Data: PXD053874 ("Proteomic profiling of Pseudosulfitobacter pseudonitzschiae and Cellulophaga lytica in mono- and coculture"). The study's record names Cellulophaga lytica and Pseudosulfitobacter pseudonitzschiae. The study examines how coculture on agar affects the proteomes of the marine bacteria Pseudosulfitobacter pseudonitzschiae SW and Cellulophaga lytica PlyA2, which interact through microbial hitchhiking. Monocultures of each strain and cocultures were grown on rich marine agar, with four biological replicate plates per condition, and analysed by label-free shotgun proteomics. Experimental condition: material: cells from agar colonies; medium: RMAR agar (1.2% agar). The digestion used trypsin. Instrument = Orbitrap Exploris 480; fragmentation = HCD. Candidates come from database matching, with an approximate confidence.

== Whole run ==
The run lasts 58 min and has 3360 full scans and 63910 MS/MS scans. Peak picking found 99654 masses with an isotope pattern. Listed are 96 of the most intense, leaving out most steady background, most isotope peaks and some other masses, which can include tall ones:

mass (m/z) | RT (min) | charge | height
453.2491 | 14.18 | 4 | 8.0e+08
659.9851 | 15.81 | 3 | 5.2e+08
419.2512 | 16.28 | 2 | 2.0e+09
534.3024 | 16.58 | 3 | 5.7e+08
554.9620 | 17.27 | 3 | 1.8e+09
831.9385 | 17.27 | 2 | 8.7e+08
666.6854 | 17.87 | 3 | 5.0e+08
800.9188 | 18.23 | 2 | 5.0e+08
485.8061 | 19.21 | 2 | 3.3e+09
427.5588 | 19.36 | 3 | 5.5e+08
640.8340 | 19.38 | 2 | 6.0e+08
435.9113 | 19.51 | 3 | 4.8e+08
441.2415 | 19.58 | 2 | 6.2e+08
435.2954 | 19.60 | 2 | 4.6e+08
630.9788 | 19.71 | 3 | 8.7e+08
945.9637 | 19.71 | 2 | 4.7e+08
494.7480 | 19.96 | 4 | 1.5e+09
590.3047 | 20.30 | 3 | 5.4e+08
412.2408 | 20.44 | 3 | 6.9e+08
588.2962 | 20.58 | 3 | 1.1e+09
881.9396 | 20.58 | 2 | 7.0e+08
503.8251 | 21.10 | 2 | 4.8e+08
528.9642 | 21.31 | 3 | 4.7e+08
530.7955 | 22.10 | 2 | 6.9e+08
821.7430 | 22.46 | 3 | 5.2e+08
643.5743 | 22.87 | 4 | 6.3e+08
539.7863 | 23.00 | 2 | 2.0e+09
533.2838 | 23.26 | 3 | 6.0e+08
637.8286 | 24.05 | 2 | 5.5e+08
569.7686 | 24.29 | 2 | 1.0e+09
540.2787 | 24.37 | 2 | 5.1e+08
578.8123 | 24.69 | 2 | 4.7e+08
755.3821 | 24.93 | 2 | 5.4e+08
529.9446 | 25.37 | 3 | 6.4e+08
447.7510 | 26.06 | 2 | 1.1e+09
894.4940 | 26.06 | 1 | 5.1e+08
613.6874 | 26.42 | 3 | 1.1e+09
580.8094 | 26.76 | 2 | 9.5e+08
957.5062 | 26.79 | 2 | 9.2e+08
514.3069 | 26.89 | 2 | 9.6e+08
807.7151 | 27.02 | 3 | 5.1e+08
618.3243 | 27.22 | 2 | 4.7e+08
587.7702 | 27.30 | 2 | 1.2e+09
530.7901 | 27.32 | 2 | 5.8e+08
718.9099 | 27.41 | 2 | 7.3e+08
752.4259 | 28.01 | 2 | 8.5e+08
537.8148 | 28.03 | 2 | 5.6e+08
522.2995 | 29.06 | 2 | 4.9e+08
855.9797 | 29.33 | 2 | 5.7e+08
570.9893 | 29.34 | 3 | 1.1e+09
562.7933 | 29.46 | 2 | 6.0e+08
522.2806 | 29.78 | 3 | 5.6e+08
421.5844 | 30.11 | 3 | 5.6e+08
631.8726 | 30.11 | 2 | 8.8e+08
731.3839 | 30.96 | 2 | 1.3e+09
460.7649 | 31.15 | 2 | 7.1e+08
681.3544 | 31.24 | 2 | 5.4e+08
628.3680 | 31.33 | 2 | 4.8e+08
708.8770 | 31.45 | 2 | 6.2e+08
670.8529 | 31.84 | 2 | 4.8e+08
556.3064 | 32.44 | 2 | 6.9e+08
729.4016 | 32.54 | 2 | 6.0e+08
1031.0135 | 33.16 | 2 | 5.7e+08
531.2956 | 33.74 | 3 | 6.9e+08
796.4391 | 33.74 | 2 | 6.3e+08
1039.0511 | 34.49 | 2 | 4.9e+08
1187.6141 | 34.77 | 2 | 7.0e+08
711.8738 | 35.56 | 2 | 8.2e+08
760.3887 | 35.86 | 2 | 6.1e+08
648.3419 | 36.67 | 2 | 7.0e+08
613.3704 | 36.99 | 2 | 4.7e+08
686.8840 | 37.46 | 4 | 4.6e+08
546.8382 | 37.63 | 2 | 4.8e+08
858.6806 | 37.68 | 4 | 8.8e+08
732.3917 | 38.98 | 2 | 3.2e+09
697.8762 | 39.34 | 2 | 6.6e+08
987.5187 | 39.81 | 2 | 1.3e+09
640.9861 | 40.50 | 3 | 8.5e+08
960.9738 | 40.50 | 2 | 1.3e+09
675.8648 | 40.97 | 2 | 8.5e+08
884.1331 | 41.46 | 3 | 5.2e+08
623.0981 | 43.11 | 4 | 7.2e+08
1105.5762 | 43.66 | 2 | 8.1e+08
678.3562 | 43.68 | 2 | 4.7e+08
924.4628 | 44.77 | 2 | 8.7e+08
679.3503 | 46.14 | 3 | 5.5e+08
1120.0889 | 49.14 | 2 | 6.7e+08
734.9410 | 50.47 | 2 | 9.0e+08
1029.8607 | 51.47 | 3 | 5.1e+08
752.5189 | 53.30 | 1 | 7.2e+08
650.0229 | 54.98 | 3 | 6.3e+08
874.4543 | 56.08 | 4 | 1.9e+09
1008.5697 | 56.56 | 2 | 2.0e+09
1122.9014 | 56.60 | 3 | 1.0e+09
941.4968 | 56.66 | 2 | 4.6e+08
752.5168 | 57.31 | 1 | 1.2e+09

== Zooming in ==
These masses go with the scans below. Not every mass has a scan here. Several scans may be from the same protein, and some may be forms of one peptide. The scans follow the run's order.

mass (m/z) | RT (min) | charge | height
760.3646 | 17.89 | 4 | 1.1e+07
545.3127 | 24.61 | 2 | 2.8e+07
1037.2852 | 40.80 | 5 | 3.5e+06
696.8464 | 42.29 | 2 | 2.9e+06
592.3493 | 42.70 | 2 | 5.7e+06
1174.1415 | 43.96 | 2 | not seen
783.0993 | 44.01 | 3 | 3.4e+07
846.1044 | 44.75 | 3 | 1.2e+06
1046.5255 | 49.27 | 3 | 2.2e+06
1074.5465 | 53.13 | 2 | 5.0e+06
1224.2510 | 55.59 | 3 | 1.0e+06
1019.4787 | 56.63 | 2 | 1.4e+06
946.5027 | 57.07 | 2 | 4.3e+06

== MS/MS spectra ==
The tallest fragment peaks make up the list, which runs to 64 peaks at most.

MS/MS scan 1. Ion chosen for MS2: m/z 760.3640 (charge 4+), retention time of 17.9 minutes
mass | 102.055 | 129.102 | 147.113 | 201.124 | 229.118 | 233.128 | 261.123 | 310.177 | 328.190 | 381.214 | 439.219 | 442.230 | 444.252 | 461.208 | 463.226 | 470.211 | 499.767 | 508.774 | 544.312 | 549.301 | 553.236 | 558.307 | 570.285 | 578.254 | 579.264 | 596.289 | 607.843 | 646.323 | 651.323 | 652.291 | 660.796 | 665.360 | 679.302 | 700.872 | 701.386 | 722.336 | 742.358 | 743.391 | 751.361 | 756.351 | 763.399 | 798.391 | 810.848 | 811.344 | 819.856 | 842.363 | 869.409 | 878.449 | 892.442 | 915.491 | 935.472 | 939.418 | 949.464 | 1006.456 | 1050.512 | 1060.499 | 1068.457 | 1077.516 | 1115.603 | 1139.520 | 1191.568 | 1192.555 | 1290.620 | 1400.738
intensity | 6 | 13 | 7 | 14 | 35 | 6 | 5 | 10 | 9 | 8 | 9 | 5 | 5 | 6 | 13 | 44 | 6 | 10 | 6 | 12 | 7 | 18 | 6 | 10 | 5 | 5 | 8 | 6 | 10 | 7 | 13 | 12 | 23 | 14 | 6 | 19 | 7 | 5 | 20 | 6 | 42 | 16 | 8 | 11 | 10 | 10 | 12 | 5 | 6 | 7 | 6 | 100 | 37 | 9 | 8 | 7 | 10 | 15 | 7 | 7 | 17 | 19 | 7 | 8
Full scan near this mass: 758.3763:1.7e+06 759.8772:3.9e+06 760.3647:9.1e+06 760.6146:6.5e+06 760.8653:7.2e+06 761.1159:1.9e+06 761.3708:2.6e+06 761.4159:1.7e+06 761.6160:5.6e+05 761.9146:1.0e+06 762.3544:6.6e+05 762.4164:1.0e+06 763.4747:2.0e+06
Candidates, best first: none found

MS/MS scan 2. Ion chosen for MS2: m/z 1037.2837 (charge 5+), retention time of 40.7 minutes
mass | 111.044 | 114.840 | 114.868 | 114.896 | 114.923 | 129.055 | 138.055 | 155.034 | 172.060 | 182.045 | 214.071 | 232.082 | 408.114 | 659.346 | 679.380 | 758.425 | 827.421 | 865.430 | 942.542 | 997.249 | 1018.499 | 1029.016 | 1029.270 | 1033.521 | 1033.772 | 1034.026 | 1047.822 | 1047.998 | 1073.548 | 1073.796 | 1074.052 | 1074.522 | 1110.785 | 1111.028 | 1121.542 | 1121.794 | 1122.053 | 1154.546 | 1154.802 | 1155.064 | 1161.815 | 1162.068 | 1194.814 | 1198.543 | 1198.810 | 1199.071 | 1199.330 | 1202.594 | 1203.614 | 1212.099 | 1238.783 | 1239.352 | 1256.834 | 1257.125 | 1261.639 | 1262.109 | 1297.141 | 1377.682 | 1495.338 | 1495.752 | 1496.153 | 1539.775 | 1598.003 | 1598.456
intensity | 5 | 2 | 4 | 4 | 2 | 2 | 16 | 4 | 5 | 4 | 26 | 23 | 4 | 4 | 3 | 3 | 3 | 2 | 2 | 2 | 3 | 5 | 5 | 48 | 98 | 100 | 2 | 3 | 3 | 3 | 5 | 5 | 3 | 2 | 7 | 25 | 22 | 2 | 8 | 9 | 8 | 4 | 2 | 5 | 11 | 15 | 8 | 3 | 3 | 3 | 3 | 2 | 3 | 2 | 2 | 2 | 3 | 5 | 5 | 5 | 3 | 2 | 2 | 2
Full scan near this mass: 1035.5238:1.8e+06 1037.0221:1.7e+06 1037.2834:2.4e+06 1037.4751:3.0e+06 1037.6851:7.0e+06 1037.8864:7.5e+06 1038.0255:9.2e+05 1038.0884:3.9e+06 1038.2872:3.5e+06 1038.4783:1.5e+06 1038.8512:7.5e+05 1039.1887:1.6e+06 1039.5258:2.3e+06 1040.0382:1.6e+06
Candidates, best first: no confident match

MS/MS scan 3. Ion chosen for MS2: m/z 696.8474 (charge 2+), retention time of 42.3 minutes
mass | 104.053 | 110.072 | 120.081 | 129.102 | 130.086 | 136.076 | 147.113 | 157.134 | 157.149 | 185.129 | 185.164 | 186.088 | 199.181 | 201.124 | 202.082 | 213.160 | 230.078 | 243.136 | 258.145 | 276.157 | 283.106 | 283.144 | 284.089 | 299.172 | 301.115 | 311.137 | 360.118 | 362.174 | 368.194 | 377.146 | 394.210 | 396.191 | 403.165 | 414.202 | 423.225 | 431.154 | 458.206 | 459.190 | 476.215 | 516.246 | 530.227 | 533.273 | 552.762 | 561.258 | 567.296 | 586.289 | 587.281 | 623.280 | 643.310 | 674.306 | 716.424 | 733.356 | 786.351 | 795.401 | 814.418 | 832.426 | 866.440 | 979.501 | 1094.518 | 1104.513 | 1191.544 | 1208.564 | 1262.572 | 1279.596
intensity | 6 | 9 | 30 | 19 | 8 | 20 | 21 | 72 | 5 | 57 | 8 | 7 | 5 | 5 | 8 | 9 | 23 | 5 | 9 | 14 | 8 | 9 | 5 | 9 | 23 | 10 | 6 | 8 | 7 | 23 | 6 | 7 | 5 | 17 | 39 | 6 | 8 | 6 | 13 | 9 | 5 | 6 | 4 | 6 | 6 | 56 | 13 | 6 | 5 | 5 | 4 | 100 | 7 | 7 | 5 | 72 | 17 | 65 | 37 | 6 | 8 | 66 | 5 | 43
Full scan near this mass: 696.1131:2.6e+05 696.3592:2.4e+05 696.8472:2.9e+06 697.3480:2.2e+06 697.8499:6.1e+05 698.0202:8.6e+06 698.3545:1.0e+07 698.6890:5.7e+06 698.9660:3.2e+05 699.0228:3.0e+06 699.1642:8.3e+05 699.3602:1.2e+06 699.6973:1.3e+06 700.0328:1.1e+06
Candidates, best first:
#1 LANDFVFYFEK (confidence 0.99)
Protein: Peptidase M75, Imelysin (Celly_0119, F0RFZ4)
Marked peaks: 147.113 [y(1)], 276.157 [y(2)], 423.225 [y(3)], 586.289 [y(4)], 733.356 [y(5)], 832.426 [y(6)], 979.501 [y(7)], 1094.518 [y(8)], 1208.564 [y(9)], 1279.596 [y(10)], 185.129 [b(2)], 299.172 [b(3)], 414.202 [b(4)], 129.102 [y(1)-H2O], 130.086 [y(1)-NH3], 258.145 [y(2)-H2O], 814.418 [y(6)-H2O], 1191.544 [y(9)-NH3], 1262.572 [y(10)-NH3], 396.191 [b(4)-H2O], 643.310 [b(6)-NH3], 157.134 [a(2)], 186.088 [int AN], 202.082 [int ND-CO], 230.078 [int ND], 283.144 [int FY-CO], 301.115 [int AND], 311.137 [int FY], 362.174 [int DFV], 377.146 [int NDF], 458.206 [int FYF], 476.215 [int NDFV], 120.081 [F immonium], 136.076 [Y immonium]

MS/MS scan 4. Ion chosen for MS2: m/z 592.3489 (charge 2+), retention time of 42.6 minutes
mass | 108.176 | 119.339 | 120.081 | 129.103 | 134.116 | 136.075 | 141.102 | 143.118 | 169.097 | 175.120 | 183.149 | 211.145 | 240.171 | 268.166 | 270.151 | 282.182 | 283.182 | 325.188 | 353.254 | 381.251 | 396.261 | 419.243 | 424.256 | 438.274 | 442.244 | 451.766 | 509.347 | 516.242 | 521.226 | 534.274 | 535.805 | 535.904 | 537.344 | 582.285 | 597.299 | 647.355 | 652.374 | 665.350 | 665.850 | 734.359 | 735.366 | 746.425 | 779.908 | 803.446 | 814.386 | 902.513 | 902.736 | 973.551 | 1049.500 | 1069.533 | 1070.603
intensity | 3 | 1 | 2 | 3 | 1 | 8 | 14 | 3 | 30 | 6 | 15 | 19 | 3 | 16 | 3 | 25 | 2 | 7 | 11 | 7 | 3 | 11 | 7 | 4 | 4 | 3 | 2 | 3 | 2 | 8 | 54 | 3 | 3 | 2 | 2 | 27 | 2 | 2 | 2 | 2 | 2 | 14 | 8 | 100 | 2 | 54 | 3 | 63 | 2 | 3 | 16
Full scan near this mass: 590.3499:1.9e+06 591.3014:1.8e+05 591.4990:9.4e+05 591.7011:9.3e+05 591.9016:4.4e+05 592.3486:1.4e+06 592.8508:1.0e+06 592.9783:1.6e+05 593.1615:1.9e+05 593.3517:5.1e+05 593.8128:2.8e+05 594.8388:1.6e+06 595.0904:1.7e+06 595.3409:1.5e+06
Candidates, best first:
#1 IPAKARETAAR (confidence 0.40)
#2 something else (confidence 0.60)
Protein: Glycosyltransferase family 25 protein (JQX14_02340, A0A9Q2NEH3, Pseudosulfitobacter pseudonitzschiae), if the peptide is right
Marked peaks: 175.120 [y(1)], 902.513 [y(8)], 451.766 [y(8) 2+], 973.551 [y(9)], 1070.603 [y(10)], 535.805 [y(10) 2+], 211.145 [b(2)], 282.182 [b(3)], 183.149 [a(2)], 141.102 [int PA-CO], 169.097 [int PA]
Apparently also in the isolation window: DGRIPLSTFRADIDYALNEAHTTYGR [z=5] - 442.244 [b(4)], 597.299 [y(5)], 652.374 [b(6)], 734.359 [y(6)]

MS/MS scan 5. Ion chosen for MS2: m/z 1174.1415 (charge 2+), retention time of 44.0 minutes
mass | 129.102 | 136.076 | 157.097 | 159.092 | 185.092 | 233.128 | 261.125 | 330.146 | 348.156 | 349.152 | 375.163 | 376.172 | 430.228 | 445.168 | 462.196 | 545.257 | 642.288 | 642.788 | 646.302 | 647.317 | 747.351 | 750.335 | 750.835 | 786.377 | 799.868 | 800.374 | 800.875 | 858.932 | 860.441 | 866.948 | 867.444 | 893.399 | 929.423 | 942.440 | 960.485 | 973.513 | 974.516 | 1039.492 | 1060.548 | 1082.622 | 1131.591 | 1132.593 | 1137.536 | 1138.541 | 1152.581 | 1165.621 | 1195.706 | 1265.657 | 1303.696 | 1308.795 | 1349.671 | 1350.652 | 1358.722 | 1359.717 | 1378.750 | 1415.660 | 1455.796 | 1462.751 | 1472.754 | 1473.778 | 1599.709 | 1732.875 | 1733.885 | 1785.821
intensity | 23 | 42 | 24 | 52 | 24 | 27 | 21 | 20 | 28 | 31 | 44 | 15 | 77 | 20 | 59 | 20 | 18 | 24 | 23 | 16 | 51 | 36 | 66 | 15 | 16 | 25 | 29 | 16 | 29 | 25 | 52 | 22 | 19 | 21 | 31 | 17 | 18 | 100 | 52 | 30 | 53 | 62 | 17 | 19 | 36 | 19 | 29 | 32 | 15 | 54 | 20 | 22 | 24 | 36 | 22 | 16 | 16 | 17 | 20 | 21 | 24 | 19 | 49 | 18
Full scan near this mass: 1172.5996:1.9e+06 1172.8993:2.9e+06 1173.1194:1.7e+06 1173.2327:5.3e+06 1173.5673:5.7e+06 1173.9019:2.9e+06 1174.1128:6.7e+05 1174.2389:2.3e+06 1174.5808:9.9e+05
Candidates, best first:
#1 GGLLTNVADKIIIPSYEDLSTK (confidence 0.60)
#2 something else (confidence 0.40)
Protein: Peptidase M75, Imelysin (Celly_0119, F0RFZ4), if the peptide is right
Marked peaks: 942.440 [y(8)], 1039.492 [y(9)], 1152.581 [y(10)], 1265.657 [y(11)], 1378.750 [y(12)], 1082.622 [b(11)], 1195.706 [b(12)], 1308.795 [b(13)], 129.102 [y(1)-H2O], 1165.621 [p-NH3 2+], 136.076 [Y immonium]

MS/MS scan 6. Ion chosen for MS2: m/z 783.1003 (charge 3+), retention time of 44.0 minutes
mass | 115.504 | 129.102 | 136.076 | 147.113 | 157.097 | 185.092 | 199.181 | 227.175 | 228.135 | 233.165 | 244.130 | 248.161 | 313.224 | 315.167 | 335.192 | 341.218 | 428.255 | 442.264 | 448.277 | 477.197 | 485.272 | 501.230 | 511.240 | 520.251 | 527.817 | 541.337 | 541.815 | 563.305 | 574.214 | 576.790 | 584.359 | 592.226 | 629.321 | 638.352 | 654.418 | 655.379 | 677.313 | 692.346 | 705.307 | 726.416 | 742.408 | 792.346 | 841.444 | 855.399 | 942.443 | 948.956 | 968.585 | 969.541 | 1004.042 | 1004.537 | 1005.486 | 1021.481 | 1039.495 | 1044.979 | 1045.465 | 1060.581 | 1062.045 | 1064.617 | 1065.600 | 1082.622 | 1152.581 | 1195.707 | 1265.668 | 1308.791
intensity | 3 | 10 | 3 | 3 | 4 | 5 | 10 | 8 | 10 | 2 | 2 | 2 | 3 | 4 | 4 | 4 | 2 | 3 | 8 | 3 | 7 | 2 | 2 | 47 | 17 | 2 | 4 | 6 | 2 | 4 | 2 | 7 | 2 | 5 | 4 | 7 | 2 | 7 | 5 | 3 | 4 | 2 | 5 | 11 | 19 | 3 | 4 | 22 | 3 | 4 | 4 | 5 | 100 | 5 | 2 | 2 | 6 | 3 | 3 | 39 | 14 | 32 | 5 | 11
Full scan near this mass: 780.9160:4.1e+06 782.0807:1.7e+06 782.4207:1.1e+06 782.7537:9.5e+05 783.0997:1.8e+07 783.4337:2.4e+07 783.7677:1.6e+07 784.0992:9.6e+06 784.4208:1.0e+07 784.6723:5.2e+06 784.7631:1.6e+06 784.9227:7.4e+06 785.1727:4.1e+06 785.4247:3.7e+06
Candidates, best first:
#1 GGLLTNVADKIIIPSYEDLSTK (confidence 0.99)
Protein: Peptidase M75, Imelysin (Celly_0119, F0RFZ4)
Marked peaks: 147.113 [y(1)], 248.161 [y(2)], 335.192 [y(3)], 448.277 [y(4)], 563.305 [y(5)], 692.346 [y(6)], 942.443 [y(8)], 1039.495 [y(9)], 520.251 [y(9) 2+], 1152.581 [y(10)], 576.790 [y(10) 2+], 1265.668 [y(11)], 1004.042 [y(18) 2+], 1060.581 [y(19) 2+], 228.135 [b(3)], 341.218 [b(4)], 442.264 [b(5)], 655.379 [b(7)], 726.416 [b(8)], 841.444 [b(9)], 969.541 [b(10)], 485.272 [b(10) 2+], 1082.622 [b(11)], 541.815 [b(11) 2+], 1195.707 [b(12)], 1308.791 [b(13)], 129.102 [y(1)-H2O], 1021.481 [y(9)-H2O], 638.352 [b(7)-NH3], 1064.617 [b(11)-H2O], 1065.600 [b(11)-NH3], 313.224 [a(4)], 157.097 [int PS-CO], 185.092 [int PS], 199.181 [int LL-CO], 227.175 [int LL], 244.130 [int DK], 315.167 [int TNV], 477.197 [int PSYE], 592.226 [int PSYED], 705.307 [int PSYEDL], 136.076 [Y immonium], 1004.537 [y(18) 2+ isotope]

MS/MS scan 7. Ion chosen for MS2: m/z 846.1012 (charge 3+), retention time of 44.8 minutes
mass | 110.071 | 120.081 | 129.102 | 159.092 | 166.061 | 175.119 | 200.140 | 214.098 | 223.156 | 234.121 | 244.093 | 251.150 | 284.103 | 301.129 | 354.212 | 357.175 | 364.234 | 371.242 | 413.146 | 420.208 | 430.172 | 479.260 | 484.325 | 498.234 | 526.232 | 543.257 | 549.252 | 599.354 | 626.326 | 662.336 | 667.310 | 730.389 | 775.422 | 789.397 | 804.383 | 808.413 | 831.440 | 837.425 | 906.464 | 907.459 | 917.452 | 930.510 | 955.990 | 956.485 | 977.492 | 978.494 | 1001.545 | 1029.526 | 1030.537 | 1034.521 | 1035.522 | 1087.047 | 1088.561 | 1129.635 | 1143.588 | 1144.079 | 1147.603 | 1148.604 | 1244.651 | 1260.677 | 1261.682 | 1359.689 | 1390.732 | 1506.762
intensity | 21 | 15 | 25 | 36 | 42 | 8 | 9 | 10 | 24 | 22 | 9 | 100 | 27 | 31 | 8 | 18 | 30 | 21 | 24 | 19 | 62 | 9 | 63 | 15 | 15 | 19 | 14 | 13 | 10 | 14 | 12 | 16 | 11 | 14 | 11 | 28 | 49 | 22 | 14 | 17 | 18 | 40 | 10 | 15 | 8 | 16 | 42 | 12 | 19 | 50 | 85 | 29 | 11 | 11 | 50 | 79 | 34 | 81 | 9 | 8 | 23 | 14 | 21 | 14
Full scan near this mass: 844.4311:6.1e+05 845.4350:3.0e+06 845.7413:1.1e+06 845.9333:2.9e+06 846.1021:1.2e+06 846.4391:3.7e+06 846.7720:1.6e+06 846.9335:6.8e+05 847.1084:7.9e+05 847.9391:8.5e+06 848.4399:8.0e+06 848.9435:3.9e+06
Candidates, best first: no peptide assigned
Part of the spectrum fits: WNEILGAMILEGESK [z=2] - 301.129 [b(2)], 420.208 [y(4)], 430.172 [b(3)], 543.257 [b(4)], 549.252 [y(5)], 662.336 [y(6)], 775.422 [y(7)], 906.464 [y(8)], 977.492 [y(9)], 1034.521 [y(10)], 1147.603 [y(11)]

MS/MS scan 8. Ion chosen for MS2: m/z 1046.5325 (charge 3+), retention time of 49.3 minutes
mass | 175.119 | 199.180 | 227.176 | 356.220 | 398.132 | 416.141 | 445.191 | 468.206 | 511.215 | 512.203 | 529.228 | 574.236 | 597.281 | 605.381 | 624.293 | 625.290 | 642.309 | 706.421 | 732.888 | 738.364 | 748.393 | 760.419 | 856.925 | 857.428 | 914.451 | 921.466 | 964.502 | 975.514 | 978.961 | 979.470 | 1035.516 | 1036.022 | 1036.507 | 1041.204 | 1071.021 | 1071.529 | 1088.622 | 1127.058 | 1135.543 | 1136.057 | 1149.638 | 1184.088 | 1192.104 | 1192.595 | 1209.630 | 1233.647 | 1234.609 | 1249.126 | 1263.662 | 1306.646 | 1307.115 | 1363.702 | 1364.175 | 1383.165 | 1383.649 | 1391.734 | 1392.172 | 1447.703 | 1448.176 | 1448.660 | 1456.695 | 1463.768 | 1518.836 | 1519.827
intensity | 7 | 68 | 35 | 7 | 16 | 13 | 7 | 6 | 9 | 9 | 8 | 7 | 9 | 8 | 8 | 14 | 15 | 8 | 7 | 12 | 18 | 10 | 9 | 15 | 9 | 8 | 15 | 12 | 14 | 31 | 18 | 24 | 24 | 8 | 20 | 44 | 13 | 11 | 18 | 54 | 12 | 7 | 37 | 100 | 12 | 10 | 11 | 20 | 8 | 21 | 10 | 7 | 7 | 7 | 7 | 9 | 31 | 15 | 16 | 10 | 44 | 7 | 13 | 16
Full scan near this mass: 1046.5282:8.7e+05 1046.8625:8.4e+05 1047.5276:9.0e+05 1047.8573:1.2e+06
Candidates, best first:
#1 LIEGNDILEAIEDSYAQNGKEETAFIVR (confidence 0.99)
Protein: ATP-dependent exoDNAse (Exonuclease V), alpha subunit-helicase superfamily I member (Celly_2576, F0RIP9)
Marked peaks: 175.119 [y(1)], 605.381 [y(5)], 706.421 [y(6)], 964.502 [y(8)], 1149.638 [y(10)], 1263.662 [y(11)], 1391.734 [y(12)], 856.925 [y(15) 2+], 914.451 [y(16) 2+], 978.961 [y(17) 2+], 1035.516 [y(18) 2+], 1071.021 [y(19) 2+], 1135.543 [y(20) 2+], 1192.104 [y(21) 2+], 227.176 [b(2)], 356.220 [b(3)], 642.309 [b(6)], 1127.058 [y(20)-NH3 2+], 1383.165 [y(25)-NH3 2+], 1447.703 [y(26)-NH3 2+], 624.293 [b(6)-H2O], 625.290 [b(6)-NH3], 738.364 [b(7)-NH3], 199.180 [a(2)], 416.141 [int EGND], 445.191 [int IEDS], 857.428 [y(15) 2+ isotope], 979.470 [y(17) 2+ isotope], 1036.022 [y(18) 2+ isotope], 1071.529 [y(19) 2+ isotope]

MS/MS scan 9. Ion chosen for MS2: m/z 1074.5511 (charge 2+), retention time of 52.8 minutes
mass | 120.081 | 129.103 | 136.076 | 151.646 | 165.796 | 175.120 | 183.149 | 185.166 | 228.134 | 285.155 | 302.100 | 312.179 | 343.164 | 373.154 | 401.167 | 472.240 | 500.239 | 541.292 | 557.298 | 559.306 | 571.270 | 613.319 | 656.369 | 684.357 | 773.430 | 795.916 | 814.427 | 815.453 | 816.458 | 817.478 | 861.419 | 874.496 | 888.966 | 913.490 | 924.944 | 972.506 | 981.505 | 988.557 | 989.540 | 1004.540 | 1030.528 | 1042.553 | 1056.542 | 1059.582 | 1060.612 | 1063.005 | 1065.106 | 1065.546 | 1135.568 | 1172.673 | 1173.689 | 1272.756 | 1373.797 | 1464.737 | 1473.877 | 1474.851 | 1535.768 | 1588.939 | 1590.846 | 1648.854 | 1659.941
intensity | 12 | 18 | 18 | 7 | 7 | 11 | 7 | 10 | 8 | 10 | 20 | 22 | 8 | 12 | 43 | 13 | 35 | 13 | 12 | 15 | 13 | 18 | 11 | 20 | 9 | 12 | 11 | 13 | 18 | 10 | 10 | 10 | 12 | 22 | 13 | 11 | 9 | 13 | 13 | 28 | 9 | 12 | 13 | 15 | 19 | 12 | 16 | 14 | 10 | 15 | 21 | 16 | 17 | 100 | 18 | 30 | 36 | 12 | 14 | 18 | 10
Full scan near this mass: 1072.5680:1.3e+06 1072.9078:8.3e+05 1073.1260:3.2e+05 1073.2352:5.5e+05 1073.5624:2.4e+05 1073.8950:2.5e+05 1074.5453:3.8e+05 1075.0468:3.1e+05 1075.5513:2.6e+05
Candidates, best first: no peptide assigned

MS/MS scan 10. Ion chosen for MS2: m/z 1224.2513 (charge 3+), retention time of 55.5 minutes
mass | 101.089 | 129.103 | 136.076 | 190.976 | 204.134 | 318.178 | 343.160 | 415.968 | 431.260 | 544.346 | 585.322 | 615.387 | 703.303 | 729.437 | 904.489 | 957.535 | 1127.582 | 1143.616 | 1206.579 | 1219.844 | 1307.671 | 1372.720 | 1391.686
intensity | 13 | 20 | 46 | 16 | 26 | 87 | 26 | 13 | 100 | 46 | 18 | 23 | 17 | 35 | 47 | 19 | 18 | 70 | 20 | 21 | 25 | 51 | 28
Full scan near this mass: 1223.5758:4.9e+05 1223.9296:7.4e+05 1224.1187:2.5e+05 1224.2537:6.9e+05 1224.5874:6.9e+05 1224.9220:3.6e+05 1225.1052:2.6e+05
Candidates, best first:
#1 AYNSTTTGTGFADYLDYLNDITQGEDLNAIINGK as its M+2 isotope (confidence 0.85)
#2 something else (confidence 0.15)
Protein: Peptidase M75, Imelysin (Celly_0119, F0RFZ4)
Marked peaks: 204.134 [y(2)], 318.178 [y(3)], 431.260 [y(4)], 544.346 [y(5)], 615.387 [y(6)], 729.437 [y(7)], 957.535 [y(9)], 1143.616 [y(11)], 1372.720 [y(13)], 129.103 [y(1)-H2O], 343.160 [int LND], 136.076 [Y immonium]

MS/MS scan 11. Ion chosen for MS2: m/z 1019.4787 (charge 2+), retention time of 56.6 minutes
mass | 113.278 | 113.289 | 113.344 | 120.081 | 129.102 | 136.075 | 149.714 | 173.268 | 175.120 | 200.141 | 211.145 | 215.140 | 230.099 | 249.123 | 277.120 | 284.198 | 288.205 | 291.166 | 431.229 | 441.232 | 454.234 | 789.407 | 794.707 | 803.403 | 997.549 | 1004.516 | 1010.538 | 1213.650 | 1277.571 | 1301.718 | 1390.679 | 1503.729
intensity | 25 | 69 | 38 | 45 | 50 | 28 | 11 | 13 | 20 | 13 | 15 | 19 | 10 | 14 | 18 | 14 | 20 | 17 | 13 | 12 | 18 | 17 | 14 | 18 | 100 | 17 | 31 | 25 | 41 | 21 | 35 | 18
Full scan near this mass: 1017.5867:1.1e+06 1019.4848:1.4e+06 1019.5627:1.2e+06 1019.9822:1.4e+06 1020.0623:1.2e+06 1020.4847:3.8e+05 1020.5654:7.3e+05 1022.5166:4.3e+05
Candidates, best first:
#1 FENGSLLDDLMSYVYSGK (confidence 0.90)
Protein: ATP-dependent exoDNAse (Exonuclease V), alpha subunit-helicase superfamily I member (Celly_2576, F0RIP9)
Marked peaks: 291.166 [y(3)], 454.234 [y(4)], 803.403 [y(7)], 1277.571 [y(11)], 1390.679 [y(12)], 1503.729 [y(13)], 277.120 [b(2)], 129.102 [y(1)-H2O], 249.123 [a(2)], 120.081 [F immonium], 136.075 [Y immonium]

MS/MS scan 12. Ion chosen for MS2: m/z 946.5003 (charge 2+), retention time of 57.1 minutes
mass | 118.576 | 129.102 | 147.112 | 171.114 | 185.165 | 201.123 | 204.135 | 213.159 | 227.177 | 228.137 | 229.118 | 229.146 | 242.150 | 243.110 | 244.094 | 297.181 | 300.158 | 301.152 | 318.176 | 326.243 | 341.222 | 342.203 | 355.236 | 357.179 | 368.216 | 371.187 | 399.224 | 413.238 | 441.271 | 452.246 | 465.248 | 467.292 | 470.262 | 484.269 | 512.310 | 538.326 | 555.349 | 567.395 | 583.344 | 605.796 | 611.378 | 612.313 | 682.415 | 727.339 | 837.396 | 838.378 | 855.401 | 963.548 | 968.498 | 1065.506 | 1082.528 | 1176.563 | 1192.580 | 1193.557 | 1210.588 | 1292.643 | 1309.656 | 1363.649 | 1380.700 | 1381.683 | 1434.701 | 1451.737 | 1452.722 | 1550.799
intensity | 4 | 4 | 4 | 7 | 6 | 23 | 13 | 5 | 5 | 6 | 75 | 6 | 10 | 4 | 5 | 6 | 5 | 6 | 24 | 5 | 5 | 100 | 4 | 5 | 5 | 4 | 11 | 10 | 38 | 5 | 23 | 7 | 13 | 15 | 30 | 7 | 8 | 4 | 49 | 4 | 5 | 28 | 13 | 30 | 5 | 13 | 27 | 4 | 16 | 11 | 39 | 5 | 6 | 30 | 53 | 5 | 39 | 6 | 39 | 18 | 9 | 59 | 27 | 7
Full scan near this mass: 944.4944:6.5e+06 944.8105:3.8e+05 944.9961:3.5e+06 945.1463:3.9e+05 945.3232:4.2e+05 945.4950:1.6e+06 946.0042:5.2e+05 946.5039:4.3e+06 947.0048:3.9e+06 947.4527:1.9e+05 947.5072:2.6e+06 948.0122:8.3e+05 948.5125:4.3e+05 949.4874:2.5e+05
Candidates, best first:
#1 DLLVAAVQNIQDFFNGK (confidence 0.99)
Protein: Peptidase M75, Imelysin (Celly_0119, F0RFZ4)
Marked peaks: 147.112 [y(1)], 204.135 [y(2)], 318.176 [y(3)], 465.248 [y(4)], 612.313 [y(5)], 727.339 [y(6)], 855.401 [y(7)], 968.498 [y(8)], 1082.528 [y(9)], 1210.588 [y(10)], 605.796 [y(10) 2+], 1309.656 [y(11)], 1380.700 [y(12)], 1451.737 [y(13)], 1550.799 [y(14)], 229.118 [b(2)], 342.203 [b(3)], 441.271 [b(4)], 512.310 [b(5)], 583.344 [b(6)], 682.415 [b(7)], 129.102 [y(1)-H2O], 301.152 [y(3)-NH3], 837.396 [y(7)-H2O], 838.378 [y(7)-NH3], 1065.506 [y(9)-NH3], 1192.580 [y(10)-H2O], 1193.557 [y(10)-NH3], 1292.643 [y(11)-NH3], 1363.649 [y(12)-NH3], 1434.701 [y(13)-NH3], 201.123 [a(2)], 555.349 [a(6)], 171.114 [int VA], 185.165 [int LV-CO], 213.159 [int LV], 227.177 [int LL], 242.150 [int IQ], 243.110 [int QN], 244.094 [int QD], 326.243 [int LLV], 341.222 [int VAAV], 355.236 [int LVAA], 357.179 [int IQD]

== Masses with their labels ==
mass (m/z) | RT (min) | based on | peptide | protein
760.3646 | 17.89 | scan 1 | unknown | -
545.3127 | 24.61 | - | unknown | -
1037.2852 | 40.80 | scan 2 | unknown | -
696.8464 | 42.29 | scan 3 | LANDFVFYFEK | Peptidase M75, Imelysin (F0RFZ4)
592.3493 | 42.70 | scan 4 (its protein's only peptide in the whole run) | IPAKARETAAR (only a guess) | Glycosyltransferase family 25 protein (A0A9Q2NEH3), if the peptide is right (rests on one peptide)
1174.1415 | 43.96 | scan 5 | GGLLTNVADKIIIPSYEDLSTK (uncertain) | Peptidase M75, Imelysin (F0RFZ4), if the peptide is right
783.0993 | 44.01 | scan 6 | GGLLTNVADKIIIPSYEDLSTK | Peptidase M75, Imelysin (F0RFZ4)
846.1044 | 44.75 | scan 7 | unknown | -
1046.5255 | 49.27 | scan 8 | LIEGNDILEAIEDSYAQNGKEETAFIVR | ATP-dependent exoDNAse (Exonuclease V), alpha subunit-helicase superfamily I member (F0RIP9)
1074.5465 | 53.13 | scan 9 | unknown | -
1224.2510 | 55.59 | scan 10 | AYNSTTTGTGFADYLDYLNDITQGEDLNAIINGK as its M+2 isotope | Peptidase M75, Imelysin (F0RFZ4)
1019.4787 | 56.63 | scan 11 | FENGSLLDDLMSYVYSGK | ATP-dependent exoDNAse (Exonuclease V), alpha subunit-helicase superfamily I member (F0RIP9)
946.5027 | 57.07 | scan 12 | DLLVAAVQNIQDFFNGK | Peptidase M75, Imelysin (F0RFZ4)

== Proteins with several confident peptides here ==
- Scans 3, 6, 10 and 12: 4 peptides of Peptidase M75, Imelysin (Celly_0119, F0RFZ4). These scans cover residues 37-58, 219-229 and 263-313 of its 373 residues. Scan 5 may belong here too.
- Scans 8 and 11: 2 peptides of ATP-dependent exoDNAse (Exonuclease V), alpha subunit-helicase superfamily I member (Celly_2576, F0RIP9). These scans cover residues 144-161 and 247-274 of its 479 residues.